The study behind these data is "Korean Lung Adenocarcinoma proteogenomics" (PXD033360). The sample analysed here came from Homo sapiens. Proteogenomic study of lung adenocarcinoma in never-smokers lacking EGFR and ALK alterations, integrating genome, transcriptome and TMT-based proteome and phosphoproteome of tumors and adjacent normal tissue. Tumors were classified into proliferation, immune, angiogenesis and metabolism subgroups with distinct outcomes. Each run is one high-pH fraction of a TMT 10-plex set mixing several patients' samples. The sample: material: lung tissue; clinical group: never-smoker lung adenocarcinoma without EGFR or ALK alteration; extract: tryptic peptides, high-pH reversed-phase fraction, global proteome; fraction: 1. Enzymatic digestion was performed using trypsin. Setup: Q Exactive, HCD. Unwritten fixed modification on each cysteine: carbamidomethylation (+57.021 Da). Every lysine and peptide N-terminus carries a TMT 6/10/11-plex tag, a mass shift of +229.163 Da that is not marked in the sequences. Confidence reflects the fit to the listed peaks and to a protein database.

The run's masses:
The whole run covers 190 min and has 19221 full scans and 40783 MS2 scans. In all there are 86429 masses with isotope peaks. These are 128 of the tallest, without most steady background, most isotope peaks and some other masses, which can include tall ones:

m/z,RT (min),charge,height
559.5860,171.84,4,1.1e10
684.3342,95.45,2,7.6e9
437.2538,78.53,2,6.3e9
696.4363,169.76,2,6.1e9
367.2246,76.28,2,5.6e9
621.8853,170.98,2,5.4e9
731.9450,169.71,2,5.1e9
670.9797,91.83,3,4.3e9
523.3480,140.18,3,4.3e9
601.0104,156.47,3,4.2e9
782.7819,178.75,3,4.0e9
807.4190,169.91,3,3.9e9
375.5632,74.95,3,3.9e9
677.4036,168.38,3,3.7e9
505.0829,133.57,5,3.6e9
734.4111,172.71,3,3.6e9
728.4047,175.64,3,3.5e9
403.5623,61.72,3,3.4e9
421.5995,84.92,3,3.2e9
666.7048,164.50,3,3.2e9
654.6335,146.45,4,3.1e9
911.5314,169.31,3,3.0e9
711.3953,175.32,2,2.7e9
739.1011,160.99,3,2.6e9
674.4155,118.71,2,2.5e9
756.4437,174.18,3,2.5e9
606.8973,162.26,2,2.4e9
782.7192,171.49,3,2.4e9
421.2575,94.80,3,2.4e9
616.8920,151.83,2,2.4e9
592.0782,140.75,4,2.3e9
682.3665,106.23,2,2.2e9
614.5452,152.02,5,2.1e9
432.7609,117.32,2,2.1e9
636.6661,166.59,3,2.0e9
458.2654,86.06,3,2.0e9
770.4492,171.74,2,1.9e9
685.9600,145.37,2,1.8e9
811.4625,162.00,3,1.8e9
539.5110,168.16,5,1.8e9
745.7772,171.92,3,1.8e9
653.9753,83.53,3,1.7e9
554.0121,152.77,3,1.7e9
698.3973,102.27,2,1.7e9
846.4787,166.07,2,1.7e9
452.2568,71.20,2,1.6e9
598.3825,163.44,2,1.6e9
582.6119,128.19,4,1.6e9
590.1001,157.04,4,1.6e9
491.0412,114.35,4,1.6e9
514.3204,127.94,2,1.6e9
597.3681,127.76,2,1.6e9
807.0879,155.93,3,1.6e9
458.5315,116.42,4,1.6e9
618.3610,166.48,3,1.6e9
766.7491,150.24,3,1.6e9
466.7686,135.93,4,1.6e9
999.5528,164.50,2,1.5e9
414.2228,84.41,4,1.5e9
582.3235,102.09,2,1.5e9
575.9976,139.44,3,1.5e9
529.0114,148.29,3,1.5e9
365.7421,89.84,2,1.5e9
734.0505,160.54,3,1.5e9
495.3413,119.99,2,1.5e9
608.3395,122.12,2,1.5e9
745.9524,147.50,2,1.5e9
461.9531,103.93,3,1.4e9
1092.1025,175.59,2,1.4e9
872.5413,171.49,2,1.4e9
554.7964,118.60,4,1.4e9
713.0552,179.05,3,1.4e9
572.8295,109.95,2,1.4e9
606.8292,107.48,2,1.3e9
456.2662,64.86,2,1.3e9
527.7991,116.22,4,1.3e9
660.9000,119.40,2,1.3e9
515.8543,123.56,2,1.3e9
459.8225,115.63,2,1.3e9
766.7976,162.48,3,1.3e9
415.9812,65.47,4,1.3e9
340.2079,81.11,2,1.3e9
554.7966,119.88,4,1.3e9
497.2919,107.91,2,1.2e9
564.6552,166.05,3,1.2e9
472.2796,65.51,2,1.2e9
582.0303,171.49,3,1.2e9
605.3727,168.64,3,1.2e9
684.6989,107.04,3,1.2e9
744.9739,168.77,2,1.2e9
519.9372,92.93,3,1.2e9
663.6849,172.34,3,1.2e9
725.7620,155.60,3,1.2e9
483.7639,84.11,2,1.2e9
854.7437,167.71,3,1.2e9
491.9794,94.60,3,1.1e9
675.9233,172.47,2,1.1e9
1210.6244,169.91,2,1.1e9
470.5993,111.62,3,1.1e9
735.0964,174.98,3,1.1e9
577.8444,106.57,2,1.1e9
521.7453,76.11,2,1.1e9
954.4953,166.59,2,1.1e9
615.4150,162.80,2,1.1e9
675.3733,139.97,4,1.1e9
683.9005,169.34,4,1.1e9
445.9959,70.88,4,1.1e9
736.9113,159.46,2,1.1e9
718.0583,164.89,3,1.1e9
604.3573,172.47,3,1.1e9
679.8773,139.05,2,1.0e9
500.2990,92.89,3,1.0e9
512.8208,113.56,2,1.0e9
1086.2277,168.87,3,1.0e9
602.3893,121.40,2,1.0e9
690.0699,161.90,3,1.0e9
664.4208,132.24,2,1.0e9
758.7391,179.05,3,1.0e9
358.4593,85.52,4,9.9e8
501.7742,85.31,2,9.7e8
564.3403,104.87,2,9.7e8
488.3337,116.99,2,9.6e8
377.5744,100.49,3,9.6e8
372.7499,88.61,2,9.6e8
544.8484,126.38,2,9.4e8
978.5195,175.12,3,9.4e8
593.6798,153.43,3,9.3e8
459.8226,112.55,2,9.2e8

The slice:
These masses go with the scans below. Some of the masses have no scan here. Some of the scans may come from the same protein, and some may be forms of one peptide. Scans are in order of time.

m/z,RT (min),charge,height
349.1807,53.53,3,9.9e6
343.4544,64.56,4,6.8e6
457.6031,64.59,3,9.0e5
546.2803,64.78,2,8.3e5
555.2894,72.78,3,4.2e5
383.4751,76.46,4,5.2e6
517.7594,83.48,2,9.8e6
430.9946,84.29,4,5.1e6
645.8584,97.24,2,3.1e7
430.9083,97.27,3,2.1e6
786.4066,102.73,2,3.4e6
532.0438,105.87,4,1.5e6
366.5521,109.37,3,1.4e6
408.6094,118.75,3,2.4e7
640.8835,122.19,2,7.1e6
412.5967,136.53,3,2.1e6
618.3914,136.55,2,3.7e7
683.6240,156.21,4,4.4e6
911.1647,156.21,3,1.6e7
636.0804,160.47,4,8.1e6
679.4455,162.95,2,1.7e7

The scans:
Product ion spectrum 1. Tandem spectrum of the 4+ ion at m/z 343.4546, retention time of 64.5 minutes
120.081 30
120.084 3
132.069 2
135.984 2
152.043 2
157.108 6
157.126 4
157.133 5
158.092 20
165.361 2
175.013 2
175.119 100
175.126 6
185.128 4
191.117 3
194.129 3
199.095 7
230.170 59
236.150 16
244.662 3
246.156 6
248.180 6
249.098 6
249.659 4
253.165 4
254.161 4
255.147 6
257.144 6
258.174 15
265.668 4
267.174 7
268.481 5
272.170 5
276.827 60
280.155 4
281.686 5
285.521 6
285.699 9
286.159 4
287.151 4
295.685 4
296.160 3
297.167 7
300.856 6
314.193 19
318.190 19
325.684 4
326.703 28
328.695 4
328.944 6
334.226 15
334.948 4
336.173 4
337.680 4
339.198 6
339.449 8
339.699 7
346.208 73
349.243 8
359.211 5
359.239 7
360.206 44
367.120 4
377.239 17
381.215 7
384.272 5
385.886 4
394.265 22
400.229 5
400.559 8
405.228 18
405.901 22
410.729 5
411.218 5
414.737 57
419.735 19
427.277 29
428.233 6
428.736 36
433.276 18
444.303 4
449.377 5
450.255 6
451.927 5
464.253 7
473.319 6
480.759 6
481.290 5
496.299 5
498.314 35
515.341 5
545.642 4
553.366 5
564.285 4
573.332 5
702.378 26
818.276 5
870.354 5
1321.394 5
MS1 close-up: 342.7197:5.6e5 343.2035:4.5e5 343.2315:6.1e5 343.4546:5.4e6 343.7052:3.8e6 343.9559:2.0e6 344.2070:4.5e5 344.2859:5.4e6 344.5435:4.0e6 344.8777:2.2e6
Fragment matches:
y1	175.119
y3	444.303
y4	515.341
y4++	258.174
y5++	326.703
y7++	419.735
b1	377.239
b2++	267.174
b3++	295.685
b4++	360.206
b5++	428.736
b5+++	286.159
b6++	464.253
y1-H2O	157.108
y1-NH3	158.092
y2-NH3	314.193
y3-NH3	427.277
y4-NH3	498.314
y4-NH3++	249.659
y5-NH3++	318.190
y7-H2O++	410.729
y7-NH3++	411.218
b3-NH3	573.332
b4-NH3	702.378
a1	349.243
p-NH3++++	339.198
AL-CO internal	157.133
AL internal	185.128
F immonium	120.081
tag ion	230.170
p-NH3++++ isotope	339.449
p-NH3++++ 2nd isotope	339.699
Peptide call: FRGEHALRR
Chance of being right: 99%
Protein: NADH dehydrogenase [ubiquinone] iron-sulfur protein 8, mitochondrial (NDUFS8, O00217)

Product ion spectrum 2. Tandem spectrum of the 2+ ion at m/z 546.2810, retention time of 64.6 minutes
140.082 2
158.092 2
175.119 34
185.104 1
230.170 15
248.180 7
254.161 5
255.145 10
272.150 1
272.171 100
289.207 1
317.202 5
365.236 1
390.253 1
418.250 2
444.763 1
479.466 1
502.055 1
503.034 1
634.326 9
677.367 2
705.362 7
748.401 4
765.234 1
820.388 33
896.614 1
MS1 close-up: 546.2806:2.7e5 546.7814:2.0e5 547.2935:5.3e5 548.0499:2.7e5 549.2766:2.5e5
Fragment matches:
y1	175.119
y2	272.171
b1	317.202
b2	418.250
b4	634.326
b5	705.362
b6	820.388
y1-NH3	158.092
y2-H2O	254.161
y2-NH3	255.145
a1	289.207
a2	390.253
a5	677.367
tag ion	230.170
Peptide call: STESADPR
Chance of being right: 99%
Protein: Target of Nesh-SH3 (ABI3BP, Q7Z7G0)

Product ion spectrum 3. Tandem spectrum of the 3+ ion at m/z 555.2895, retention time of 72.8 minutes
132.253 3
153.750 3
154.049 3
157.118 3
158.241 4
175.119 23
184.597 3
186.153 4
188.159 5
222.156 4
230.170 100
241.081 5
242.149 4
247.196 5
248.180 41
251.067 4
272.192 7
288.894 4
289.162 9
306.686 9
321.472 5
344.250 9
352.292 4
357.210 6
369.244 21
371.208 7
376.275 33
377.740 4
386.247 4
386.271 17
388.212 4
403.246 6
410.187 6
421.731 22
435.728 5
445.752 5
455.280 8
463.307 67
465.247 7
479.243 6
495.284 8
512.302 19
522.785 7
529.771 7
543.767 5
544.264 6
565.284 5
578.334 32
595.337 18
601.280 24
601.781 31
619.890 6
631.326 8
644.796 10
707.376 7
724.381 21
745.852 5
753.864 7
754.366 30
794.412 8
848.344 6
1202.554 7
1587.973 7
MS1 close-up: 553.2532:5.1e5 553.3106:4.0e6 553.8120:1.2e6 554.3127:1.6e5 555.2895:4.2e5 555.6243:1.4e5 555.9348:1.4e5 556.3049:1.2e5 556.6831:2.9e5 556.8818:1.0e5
Fragment matches:
y1	376.275
y2	463.307
y3	578.334
y4	707.376
y5	794.412
b1	386.271
b3++	306.686
b4++	371.208
b5++	435.728
b6++	479.243
b7++	543.767
b8++	601.280
b9++	644.796
b3-NH3	595.337
b4-NH3	724.381
tag ion	230.170
b7++ isotope	544.264
b8++ isotope	601.781
Peptide call: RPEEESEDSK
Chance of being right: 99%
Protein: NEDD4-binding protein 2 (N4BP2, Q86UW6)

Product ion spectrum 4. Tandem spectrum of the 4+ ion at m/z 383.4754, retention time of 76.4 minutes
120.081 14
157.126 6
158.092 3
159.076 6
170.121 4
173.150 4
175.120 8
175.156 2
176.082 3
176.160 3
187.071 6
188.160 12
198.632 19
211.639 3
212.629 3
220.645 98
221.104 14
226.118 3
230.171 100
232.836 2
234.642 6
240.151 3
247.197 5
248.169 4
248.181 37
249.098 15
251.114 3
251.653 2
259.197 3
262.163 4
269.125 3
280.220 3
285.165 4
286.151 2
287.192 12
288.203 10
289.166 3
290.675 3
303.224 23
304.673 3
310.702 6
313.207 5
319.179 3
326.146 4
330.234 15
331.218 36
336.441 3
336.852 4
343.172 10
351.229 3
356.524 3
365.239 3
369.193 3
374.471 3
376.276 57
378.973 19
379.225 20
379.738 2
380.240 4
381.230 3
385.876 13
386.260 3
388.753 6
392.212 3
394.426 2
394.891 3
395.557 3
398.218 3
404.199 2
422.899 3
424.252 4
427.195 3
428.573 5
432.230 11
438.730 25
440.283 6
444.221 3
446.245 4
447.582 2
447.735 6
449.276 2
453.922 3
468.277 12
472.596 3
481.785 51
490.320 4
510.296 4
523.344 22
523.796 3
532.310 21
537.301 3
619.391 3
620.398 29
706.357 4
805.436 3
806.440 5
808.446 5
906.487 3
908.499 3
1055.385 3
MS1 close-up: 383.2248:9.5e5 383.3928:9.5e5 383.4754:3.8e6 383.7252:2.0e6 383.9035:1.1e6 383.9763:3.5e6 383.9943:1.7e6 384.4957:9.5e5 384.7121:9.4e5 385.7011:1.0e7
Fragment matches:
y1	376.276
y2	523.344
y3	620.398
y3++	310.702
y4++	388.753
y6++	481.785
y7++	532.310
b1	331.218
b2	468.277
b2++	234.642
b3++	285.165
b7+++	336.852
b8+++	385.876
y4-NH3++	380.240
y7-NH3++	523.796
b4-H2O++	304.673
b5-H2O++	369.193
b6-NH3++	447.735
a1	303.224
a2	440.283
p-H2O++++	378.973
GER internal	343.172
TGER internal	444.221
F immonium	120.081
tag ion	230.171
p-H2O++++ isotope	379.225
Peptide call: THTGERPFK
Chance of being right: 90%
Competing matches: THSAERPFK, 5%
Protein: Zinc finger protein 143 (ZNF143, P52747) (or a close relative)

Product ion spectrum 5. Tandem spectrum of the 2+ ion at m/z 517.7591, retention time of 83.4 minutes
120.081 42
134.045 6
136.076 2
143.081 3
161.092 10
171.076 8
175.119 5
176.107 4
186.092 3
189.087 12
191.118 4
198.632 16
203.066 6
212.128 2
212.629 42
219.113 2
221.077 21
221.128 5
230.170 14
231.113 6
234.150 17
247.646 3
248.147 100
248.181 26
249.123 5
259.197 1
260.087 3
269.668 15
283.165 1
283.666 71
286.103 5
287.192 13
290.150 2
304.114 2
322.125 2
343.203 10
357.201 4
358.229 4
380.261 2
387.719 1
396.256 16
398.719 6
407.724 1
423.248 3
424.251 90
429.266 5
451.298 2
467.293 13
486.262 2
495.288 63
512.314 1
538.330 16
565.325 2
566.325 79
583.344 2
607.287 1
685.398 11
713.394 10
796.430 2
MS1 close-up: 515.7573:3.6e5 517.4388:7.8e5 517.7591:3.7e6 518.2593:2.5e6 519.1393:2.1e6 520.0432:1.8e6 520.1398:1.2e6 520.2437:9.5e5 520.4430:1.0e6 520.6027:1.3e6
Fragment matches:
y1	134.045
y2	221.077
y3	322.125
b1	287.192
b2	424.251
b3	495.288
b4	566.325
b4++	283.666
b5	713.394
b5++	357.201
b6++	407.724
y2-H2O	203.066
y3-H2O	304.114
b6-H2O	796.430
b6-H2O++	398.719
a1	259.197
a2	396.256
a3	467.293
a4	538.330
a5	685.398
AA internal	143.081
TS-CO internal	161.092
TS-H2O internal	171.076
TS internal	189.087
AF-CO internal	191.118
AF internal	219.113
FT-CO internal	221.128
FT-H2O internal	231.113
FT internal	249.123
AAF internal	290.150
F immonium	120.081
tag ion	230.170
Peptide call: GHAAFTSD
Chance of being right: 99%
Protein: Glutathione reductase, mitochondrial (GSR, P00390)

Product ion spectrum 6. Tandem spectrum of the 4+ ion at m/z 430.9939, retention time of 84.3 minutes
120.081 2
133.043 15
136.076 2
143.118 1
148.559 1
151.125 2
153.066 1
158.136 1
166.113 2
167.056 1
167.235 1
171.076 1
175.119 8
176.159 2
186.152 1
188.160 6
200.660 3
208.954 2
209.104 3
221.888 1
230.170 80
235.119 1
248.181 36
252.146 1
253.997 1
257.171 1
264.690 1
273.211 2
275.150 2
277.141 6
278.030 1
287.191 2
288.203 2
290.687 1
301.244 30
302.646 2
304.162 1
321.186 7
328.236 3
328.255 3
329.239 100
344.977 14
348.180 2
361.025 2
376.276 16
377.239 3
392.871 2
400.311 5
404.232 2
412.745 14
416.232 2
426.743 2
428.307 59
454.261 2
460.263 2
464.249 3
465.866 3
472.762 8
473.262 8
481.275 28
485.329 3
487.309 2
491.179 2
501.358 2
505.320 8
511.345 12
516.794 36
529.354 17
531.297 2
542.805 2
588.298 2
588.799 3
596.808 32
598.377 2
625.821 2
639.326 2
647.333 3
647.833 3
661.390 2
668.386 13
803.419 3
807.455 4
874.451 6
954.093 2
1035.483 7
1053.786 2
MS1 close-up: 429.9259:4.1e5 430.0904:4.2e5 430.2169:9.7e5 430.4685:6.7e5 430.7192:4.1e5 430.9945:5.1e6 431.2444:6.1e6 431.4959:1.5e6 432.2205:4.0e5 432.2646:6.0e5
Fragment matches:
y1	376.276
y2	505.320
y3	668.386
y4++	412.745
y5++	481.275
y5+++	321.186
y6++	516.794
y7++	596.808
y8++	647.333
b1	329.239
b2	428.307
b3	529.354
y2-H2O	487.309
y4-NH3	807.455
y4-NH3++	404.232
y5-NH3++	472.762
y7-NH3++	588.298
b3-H2O	511.345
a1	301.244
a2	400.311
a3	501.358
p-NH3++++	426.743
AH internal	209.104
C(cam) immonium	133.043
Y immonium	136.076
tag ion	230.170
y5-NH3++ isotope	473.262
y8++ isotope	647.833
Peptide call: VVTCAHRYEK
Chance of being right: 99%
Protein: Integrin alpha-6 (ITGA6, P23229)

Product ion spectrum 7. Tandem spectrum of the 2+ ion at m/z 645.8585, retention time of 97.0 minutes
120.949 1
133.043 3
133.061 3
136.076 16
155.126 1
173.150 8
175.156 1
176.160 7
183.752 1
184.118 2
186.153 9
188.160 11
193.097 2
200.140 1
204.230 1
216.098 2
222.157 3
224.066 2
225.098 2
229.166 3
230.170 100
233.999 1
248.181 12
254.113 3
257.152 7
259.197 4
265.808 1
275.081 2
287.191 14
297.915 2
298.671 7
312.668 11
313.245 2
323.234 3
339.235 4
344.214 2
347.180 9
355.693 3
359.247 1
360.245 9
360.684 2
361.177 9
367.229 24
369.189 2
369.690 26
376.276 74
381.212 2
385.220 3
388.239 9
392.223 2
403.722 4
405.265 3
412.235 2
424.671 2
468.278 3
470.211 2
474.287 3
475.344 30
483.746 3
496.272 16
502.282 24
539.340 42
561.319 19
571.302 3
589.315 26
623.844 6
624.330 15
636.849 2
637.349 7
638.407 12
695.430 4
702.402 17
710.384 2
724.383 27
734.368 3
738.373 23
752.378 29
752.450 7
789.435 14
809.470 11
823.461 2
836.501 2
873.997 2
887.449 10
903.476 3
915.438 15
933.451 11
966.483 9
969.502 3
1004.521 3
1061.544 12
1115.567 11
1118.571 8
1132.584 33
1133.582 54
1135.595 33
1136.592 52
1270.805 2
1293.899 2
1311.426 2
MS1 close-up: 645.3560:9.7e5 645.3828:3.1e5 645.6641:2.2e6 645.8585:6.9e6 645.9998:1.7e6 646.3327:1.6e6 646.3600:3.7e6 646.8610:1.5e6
Fragment matches:
y1	376.276
y2	539.340
y3	702.402
y4	789.435
y5	903.476
y6	1004.521
b1	287.191
b2	388.239
b3	502.282
b4	589.315
b5	752.378
b6	915.438
y1-NH3	359.247
b4-H2O	571.302
b5-H2O	734.368
a1	259.197
a2	360.245
a3	474.287
a4	561.319
a5	724.383
a6	887.449
p-H2O++	636.849
p-NH3++	637.349
Y immonium	136.076
tag ion	230.170
Peptide call: GTNSYYK
Chance of being right: 99%
Protein: Poly [ADP-ribose] polymerase 1 (PARP1, P09874)
Likely interfering peptide: HEQNIDCGGGYVK, 3+, precursor 645.66. Ions: y2 475.344, b2 496.272, b3 624.330, y3 638.407, y4 695.430, b4 738.373, y5 752.450, y6 809.470, b6 966.483, y7 969.502

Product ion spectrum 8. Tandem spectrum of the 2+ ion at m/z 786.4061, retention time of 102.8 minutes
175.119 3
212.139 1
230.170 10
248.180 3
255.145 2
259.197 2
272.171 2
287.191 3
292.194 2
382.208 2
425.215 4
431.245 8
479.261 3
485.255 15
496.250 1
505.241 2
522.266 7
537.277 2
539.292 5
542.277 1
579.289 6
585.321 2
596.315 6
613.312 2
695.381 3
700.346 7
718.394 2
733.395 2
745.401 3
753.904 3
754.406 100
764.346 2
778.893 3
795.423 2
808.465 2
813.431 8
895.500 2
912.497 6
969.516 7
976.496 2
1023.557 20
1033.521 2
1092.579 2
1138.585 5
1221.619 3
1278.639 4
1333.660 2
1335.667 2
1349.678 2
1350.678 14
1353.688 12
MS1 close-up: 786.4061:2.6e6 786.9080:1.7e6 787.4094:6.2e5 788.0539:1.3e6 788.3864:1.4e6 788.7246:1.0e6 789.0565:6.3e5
Fragment matches:
y1	175.119
y2	272.171
y5	539.292
y6	596.315
y7	695.381
y8	808.465
y9	895.500
y11	1023.557
y12	1138.585
b1	287.191
b6	764.346
b8	976.496
b9	1033.521
y2-NH3	255.145
y4-NH3	425.215
y5-NH3	522.266
y6-NH3	579.289
y13-CH4SO	1221.619
b3-CH4SO	485.255
b4-CH4SO	542.277
b5-CH4SO	613.312
b6-CH4SO	700.346
b7-CH4SO	813.431
b8-CH4SO	912.497
b9-CH4SO	969.516
a1	259.197
p-CH4SO++	754.406
tag ion	230.170
Peptide call: GM(+15.99)DGASIVGPP(+15.99)GPR
Chance of being right: 70%
Protein: Collagen alpha-1(XV) chain (COL15A1, P39059), if the peptide is right

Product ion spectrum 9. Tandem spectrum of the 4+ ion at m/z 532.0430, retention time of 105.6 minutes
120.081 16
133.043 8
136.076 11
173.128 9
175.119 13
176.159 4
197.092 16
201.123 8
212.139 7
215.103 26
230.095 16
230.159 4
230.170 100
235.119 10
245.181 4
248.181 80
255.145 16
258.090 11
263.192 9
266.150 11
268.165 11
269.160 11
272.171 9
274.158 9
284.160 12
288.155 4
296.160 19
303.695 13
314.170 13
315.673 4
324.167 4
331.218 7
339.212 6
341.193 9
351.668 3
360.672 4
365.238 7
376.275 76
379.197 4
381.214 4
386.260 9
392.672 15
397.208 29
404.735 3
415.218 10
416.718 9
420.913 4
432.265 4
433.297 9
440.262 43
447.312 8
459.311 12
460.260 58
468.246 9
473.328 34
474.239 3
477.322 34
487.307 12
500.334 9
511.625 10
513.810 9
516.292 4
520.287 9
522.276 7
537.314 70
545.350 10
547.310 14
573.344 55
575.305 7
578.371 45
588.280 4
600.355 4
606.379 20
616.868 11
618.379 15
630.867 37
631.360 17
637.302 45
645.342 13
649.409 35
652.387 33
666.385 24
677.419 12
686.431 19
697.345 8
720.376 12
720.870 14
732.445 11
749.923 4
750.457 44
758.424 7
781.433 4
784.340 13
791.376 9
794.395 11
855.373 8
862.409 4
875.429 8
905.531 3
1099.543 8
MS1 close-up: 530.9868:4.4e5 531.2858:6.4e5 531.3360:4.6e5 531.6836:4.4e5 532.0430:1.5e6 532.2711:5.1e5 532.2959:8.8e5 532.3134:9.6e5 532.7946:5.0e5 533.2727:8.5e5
Fragment matches:
y1	175.119
y2	272.171
y4	440.262
y5	537.314
y5++	269.160
y6	697.345
y7	794.395
y10	1099.543
y13++	720.376
b1	331.218
b2	460.260
b3	573.344
b4	686.431
b7++	513.810
b9++	630.867
b9+++	420.913
b10++	666.385
y2-NH3	255.145
y5-NH3	520.287
a2	432.265
a3	545.350
PPA internal	266.150
PSR internal	341.193
PSRPH internal	575.305
C(cam) immonium	133.043
tag ion	230.170
Peptide call: TELLPSRPHAPCPPAPR
Chance of being right: 99%
Protein: AT-rich interactive domain-containing protein 1A (ARID1A, O14497)

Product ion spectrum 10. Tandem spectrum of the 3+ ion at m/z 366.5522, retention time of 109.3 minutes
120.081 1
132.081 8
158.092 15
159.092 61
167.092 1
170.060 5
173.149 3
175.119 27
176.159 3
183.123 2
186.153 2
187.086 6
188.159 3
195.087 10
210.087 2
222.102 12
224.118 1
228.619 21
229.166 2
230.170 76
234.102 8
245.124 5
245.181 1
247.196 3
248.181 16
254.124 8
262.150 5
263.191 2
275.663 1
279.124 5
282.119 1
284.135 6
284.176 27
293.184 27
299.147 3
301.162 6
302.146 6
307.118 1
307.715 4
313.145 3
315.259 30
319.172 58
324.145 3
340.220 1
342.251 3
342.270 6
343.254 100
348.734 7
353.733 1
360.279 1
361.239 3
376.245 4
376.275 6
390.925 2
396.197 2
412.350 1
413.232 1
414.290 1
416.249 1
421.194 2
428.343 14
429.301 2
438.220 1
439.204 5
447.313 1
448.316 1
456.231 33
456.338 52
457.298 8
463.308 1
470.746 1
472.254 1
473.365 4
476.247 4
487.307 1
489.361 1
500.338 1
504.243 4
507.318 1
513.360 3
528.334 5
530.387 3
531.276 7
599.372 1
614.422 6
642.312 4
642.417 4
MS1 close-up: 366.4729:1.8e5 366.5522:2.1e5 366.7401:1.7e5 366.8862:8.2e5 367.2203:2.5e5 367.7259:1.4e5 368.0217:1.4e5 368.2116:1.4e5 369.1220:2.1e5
Fragment matches:
y1	175.119
y2	262.150
y3	319.172
y4	456.231
y4++	228.619
y5	642.312
b1	343.254
b2	456.338
b3	642.417
y1-NH3	158.092
y2-NH3	245.124
y3-H2O	301.162
y3-NH3	302.146
y4-H2O	438.220
y4-NH3	439.204
y5-NH3++	313.145
a1	315.259
a2	428.343
a3	614.422
HG-CO internal	167.092
HG internal	195.087
HGS internal	282.119
WH internal	324.145
W immonium	159.092
tag ion	230.170
Peptide call: LLWHGSR
Chance of being right: 99%
Protein: Poly [ADP-ribose] polymerase 1 (PARP1, P09874) (or a close relative)

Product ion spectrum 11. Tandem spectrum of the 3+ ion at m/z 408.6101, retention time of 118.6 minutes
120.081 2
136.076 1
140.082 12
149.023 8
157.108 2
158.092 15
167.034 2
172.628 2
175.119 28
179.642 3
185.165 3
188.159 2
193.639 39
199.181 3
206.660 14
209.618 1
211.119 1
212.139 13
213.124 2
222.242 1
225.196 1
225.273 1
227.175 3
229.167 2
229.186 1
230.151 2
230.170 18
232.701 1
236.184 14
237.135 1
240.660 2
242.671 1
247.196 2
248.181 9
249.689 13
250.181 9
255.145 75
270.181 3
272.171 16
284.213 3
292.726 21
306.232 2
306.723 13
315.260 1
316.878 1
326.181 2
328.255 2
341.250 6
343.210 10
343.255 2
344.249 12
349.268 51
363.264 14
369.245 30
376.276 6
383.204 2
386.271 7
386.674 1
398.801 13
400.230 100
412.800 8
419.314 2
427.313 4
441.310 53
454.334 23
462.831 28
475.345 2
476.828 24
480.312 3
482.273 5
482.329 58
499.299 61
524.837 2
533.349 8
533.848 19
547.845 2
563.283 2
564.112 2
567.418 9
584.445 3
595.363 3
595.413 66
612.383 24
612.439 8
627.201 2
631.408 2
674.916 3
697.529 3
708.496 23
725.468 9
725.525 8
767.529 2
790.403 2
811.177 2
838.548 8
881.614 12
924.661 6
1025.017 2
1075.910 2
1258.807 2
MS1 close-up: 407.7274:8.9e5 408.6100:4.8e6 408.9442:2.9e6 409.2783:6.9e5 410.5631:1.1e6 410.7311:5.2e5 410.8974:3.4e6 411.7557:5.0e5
Fragment matches:
y1	175.119
y2	272.171
y3	343.210
y4	400.230
y5	499.299
y6	612.383
y7	725.468
y8	838.548
b1	386.271
b1++	193.639
b2++	250.181
b3	612.439
b3++	306.723
b4	725.525
b4++	363.264
b5++	412.800
b6	881.614
b6++	441.310
b7++	476.828
y1-H2O	157.108
y1-NH3	158.092
y2-NH3	255.145
y3-NH3	326.181
y4-NH3	383.204
y5-NH3	482.273
b2-NH3	482.329
b3-NH3	595.413
b4-NH3	708.496
a3	584.445
a4	697.529
LL-CO internal	199.181
LL internal	227.175
LVG internal	270.181
tag ion	230.170
Peptide call: RLLLVGAPR
Chance of being right: 99%
Protein: Integrin alpha-6 (ITGA6, P23229)

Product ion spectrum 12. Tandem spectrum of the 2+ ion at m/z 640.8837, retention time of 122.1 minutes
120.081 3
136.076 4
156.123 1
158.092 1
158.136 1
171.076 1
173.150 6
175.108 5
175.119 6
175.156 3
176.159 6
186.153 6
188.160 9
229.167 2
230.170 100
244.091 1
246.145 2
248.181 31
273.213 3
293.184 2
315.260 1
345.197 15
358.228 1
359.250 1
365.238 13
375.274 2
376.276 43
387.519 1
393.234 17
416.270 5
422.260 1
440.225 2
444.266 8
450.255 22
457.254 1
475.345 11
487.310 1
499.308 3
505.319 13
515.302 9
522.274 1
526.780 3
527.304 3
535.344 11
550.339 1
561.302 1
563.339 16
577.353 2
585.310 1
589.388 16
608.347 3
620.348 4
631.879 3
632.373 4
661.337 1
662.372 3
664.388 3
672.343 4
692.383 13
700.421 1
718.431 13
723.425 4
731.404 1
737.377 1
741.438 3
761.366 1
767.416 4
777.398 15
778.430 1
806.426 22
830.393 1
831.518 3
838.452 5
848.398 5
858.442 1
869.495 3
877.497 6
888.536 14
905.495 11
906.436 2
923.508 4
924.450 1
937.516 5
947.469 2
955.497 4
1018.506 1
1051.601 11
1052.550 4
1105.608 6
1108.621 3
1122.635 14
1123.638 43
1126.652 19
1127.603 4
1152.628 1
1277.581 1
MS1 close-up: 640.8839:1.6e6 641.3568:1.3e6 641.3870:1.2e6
Fragment matches:
y1	376.276
y2	475.345
y3	589.388
y4	718.431
y5	831.518
y6	888.536
b1	393.234
b2	450.255
b3	563.339
b4	692.383
b5	806.426
b6	905.495
y1-NH3	359.250
y4-H2O	700.421
a1	365.238
a2	422.260
a3	535.344
a4	664.388
a5	778.430
a6	877.497
p-H2O++	631.879
p-NH3++	632.373
Y immonium	136.076
tag ion	230.170
Peptide call: YGIENVK
Chance of being right: 99%
Protein: Glutathione reductase, mitochondrial (GSR, P00390)

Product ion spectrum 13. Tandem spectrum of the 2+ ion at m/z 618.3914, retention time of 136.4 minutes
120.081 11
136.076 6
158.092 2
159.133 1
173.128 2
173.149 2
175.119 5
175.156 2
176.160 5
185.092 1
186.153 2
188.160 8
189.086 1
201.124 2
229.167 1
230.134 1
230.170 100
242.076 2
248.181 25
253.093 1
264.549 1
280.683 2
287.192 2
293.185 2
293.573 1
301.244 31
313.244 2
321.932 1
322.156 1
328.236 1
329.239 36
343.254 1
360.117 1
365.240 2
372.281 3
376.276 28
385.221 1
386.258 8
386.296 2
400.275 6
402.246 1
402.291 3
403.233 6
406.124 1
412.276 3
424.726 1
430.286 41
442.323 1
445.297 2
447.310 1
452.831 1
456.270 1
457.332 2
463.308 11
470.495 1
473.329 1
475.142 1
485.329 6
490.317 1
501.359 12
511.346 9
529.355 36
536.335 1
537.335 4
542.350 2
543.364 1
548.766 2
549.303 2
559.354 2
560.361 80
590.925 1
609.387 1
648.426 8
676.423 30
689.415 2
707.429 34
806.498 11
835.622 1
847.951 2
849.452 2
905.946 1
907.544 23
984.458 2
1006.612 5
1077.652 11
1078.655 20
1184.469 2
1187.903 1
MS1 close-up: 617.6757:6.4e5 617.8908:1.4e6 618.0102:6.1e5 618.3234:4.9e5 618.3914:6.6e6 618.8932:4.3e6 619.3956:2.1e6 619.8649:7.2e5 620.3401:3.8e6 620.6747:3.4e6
Fragment matches:
y1	376.276
y2	463.308
y3	560.361
y4	707.429
y5	806.498
y6	907.544
b1	329.239
b2	430.286
b3	529.355
b4	676.423
y2-H2O	445.297
y3-H2O	542.350
y4-H2O	689.415
b2-H2O	412.276
b3-H2O	511.346
a1	301.244
a2	402.291
a3	501.359
a4	648.426
p-H2O++	609.387
TV-CO internal	173.128
PS internal	185.092
TV internal	201.124
F immonium	120.081
tag ion	230.170
Peptide call: VTVFPSK
Chance of being right: 99%
Protein: Integrin alpha-6 (ITGA6, P23229)

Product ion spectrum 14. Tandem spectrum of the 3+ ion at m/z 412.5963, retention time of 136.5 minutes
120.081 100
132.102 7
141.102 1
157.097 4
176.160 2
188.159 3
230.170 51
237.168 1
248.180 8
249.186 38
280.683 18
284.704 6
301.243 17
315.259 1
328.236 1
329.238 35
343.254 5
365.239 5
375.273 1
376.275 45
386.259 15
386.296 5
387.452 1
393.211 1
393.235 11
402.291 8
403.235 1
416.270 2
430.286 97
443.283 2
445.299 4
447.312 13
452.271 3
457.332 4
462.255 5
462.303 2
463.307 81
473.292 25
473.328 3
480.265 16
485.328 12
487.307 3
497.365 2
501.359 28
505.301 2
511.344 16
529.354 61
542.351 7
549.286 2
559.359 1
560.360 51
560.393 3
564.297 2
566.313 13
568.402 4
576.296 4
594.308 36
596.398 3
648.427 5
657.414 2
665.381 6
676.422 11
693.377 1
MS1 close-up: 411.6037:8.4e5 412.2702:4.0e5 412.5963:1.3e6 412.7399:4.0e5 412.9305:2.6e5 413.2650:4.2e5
Same neutral mass as scan 13, in a different charge state and at about the same time. Shared peaks include that scan's b1, b2, b3, b4, y1, y2 and y3.
Fragment matches:
y1	376.275
y2	463.307
y3	560.360
y3++	280.683
b1	329.238
b2	430.286
b3	529.354
b4	676.422
y2-H2O	445.299
y3-H2O	542.351
b3-H2O	511.344
a1	301.243
a2	402.291
a3	501.359
a4	648.427
F immonium	120.081
tag ion	230.170
Peptide call: VTVFPSK
Chance of being right: 98%
Protein: Integrin alpha-6 (ITGA6, P23229)

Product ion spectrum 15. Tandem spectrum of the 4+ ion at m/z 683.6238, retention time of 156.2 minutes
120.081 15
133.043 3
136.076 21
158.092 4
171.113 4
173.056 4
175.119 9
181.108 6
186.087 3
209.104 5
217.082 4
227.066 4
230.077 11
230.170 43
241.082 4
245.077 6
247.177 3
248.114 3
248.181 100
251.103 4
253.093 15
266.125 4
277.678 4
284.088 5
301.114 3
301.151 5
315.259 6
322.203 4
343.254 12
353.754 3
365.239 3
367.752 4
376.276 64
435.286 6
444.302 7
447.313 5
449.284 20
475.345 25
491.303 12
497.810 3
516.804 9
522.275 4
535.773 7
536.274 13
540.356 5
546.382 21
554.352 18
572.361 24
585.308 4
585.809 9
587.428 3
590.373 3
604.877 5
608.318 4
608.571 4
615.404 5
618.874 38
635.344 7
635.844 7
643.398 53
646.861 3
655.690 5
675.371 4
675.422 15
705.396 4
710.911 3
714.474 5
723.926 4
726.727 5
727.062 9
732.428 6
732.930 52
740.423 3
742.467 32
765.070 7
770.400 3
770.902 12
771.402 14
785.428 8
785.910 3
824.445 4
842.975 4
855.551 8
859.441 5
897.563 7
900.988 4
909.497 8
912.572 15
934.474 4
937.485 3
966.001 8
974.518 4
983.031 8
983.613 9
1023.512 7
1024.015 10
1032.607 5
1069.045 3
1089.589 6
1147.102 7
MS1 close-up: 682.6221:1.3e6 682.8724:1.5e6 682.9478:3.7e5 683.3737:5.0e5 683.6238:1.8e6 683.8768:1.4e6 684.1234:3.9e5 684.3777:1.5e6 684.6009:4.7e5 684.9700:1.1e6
Fragment matches:
y1	376.276
y2	475.345
y3	546.382
y4	675.422
b1	587.428
b2++	367.752
b3	897.563
b3++	449.284
b4++	497.810
b5++	554.352
b6++	618.874
b8++	732.930
b10++	842.975
b8-H2O++	723.926
GQD internal	301.114
F immonium	120.081
Y immonium	136.076
tag ion	230.170
Peptide call: KFYPLEIDYGQDEEAVK
Chance of being right: 99%
Protein: Poly [ADP-ribose] polymerase 1 (PARP1, P09874)

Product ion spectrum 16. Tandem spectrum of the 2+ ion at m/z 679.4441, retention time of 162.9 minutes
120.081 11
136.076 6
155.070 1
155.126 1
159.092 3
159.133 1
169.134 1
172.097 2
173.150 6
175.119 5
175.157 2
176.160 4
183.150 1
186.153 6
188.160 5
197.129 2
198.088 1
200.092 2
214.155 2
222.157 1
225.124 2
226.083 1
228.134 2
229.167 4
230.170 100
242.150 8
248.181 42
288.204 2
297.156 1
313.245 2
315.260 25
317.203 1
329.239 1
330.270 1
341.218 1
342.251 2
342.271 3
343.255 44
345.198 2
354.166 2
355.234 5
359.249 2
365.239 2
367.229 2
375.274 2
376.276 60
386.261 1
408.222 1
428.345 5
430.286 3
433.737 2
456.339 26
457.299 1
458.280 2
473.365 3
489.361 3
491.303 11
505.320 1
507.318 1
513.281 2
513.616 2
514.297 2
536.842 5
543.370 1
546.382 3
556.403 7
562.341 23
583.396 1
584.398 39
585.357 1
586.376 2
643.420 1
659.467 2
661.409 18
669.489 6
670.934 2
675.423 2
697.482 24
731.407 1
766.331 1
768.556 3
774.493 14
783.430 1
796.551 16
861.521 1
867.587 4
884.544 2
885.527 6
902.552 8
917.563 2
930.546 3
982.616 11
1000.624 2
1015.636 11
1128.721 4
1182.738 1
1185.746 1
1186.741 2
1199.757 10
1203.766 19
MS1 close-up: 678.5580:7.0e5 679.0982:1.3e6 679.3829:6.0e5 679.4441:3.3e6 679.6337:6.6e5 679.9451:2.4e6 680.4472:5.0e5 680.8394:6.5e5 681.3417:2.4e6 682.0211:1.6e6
Fragment matches:
y1	376.276
y2	491.303
y3	562.341
y4	661.409
y5	774.493
y6	902.552
y7	1015.636
b1	343.255
b2	456.339
b3	584.398
b4	697.482
b5	796.551
b6	867.587
b7	982.616
y1-NH3	359.249
y6-H2O	884.544
y6-NH3	885.527
a1	315.260
a2	428.345
a3	556.403
a4	669.489
a5	768.556
p-NH3++	670.934
LQ-CO internal	214.155
LQ internal	242.150
QLV internal	341.218
LQL internal	355.234
tag ion	230.170
Peptide call: LLQLVADK
Chance of being right: 99%
Protein: Isochorismatase domain-containing protein 1 (ISOC1, Q96CN7)

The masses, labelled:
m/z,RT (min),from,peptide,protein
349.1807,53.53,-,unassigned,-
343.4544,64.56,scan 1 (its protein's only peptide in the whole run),FRGEHALRR,NDUFS8 (rests on one peptide)
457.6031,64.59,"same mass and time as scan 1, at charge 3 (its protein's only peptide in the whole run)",FRGEHALRR,NDUFS8 (rests on one peptide)
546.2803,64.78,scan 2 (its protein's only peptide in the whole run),STESADPR,ABI3BP (rests on one peptide)
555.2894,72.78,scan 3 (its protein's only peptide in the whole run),RPEEESEDSK,N4BP2 (rests on one peptide)
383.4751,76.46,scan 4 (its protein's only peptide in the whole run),THTGERPFK,ZNF143 (or a close relative) (rests on one peptide)
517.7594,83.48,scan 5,GHAAFTSD,GSR
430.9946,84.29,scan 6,VVTCAHRYEK,ITGA6
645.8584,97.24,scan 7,GTNSYYK,PARP1
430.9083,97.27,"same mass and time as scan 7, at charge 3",GTNSYYK,PARP1
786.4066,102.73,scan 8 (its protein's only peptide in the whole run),GM(+15.99)DGASIVGPP(+15.99)GPR (uncertain),"COL15A1, if the peptide is right (rests on one peptide)"
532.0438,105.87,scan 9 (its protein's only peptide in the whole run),TELLPSRPHAPCPPAPR,ARID1A (rests on one peptide)
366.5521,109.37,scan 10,LLWHGSR,PARP1 (or a close relative)
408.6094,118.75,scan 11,RLLLVGAPR,ITGA6
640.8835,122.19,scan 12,YGIENVK,GSR
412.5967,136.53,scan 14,VTVFPSK,ITGA6
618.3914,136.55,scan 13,VTVFPSK,ITGA6
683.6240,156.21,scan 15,KFYPLEIDYGQDEEAVK,PARP1
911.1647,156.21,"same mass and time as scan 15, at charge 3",KFYPLEIDYGQDEEAVK,PARP1
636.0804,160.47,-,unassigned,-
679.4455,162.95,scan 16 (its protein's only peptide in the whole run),LLQLVADK,ISOC1 (rests on one peptide)

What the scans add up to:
- Scans 5 and 12: 2 peptides of Glutathione reductase, mitochondrial (GSR, P00390). These scans cover residues 172-179 and 435-441 of its 522 residues.
- Scans 6, 11, 13 and 14: 3 peptides of Integrin alpha-6 (ITGA6, P23229). These scans cover residues 60-68, 128-137 and 1038-1044 of its 1130 residues.
- Scans 7, 10 and 15: 3 peptides of Poly [ADP-ribose] polymerase 1 (PARP1, P09874). These scans cover residues 565-571, 637-653 and 859-865 of its 1014 residues. 1 of the peptides could also come from a close relative.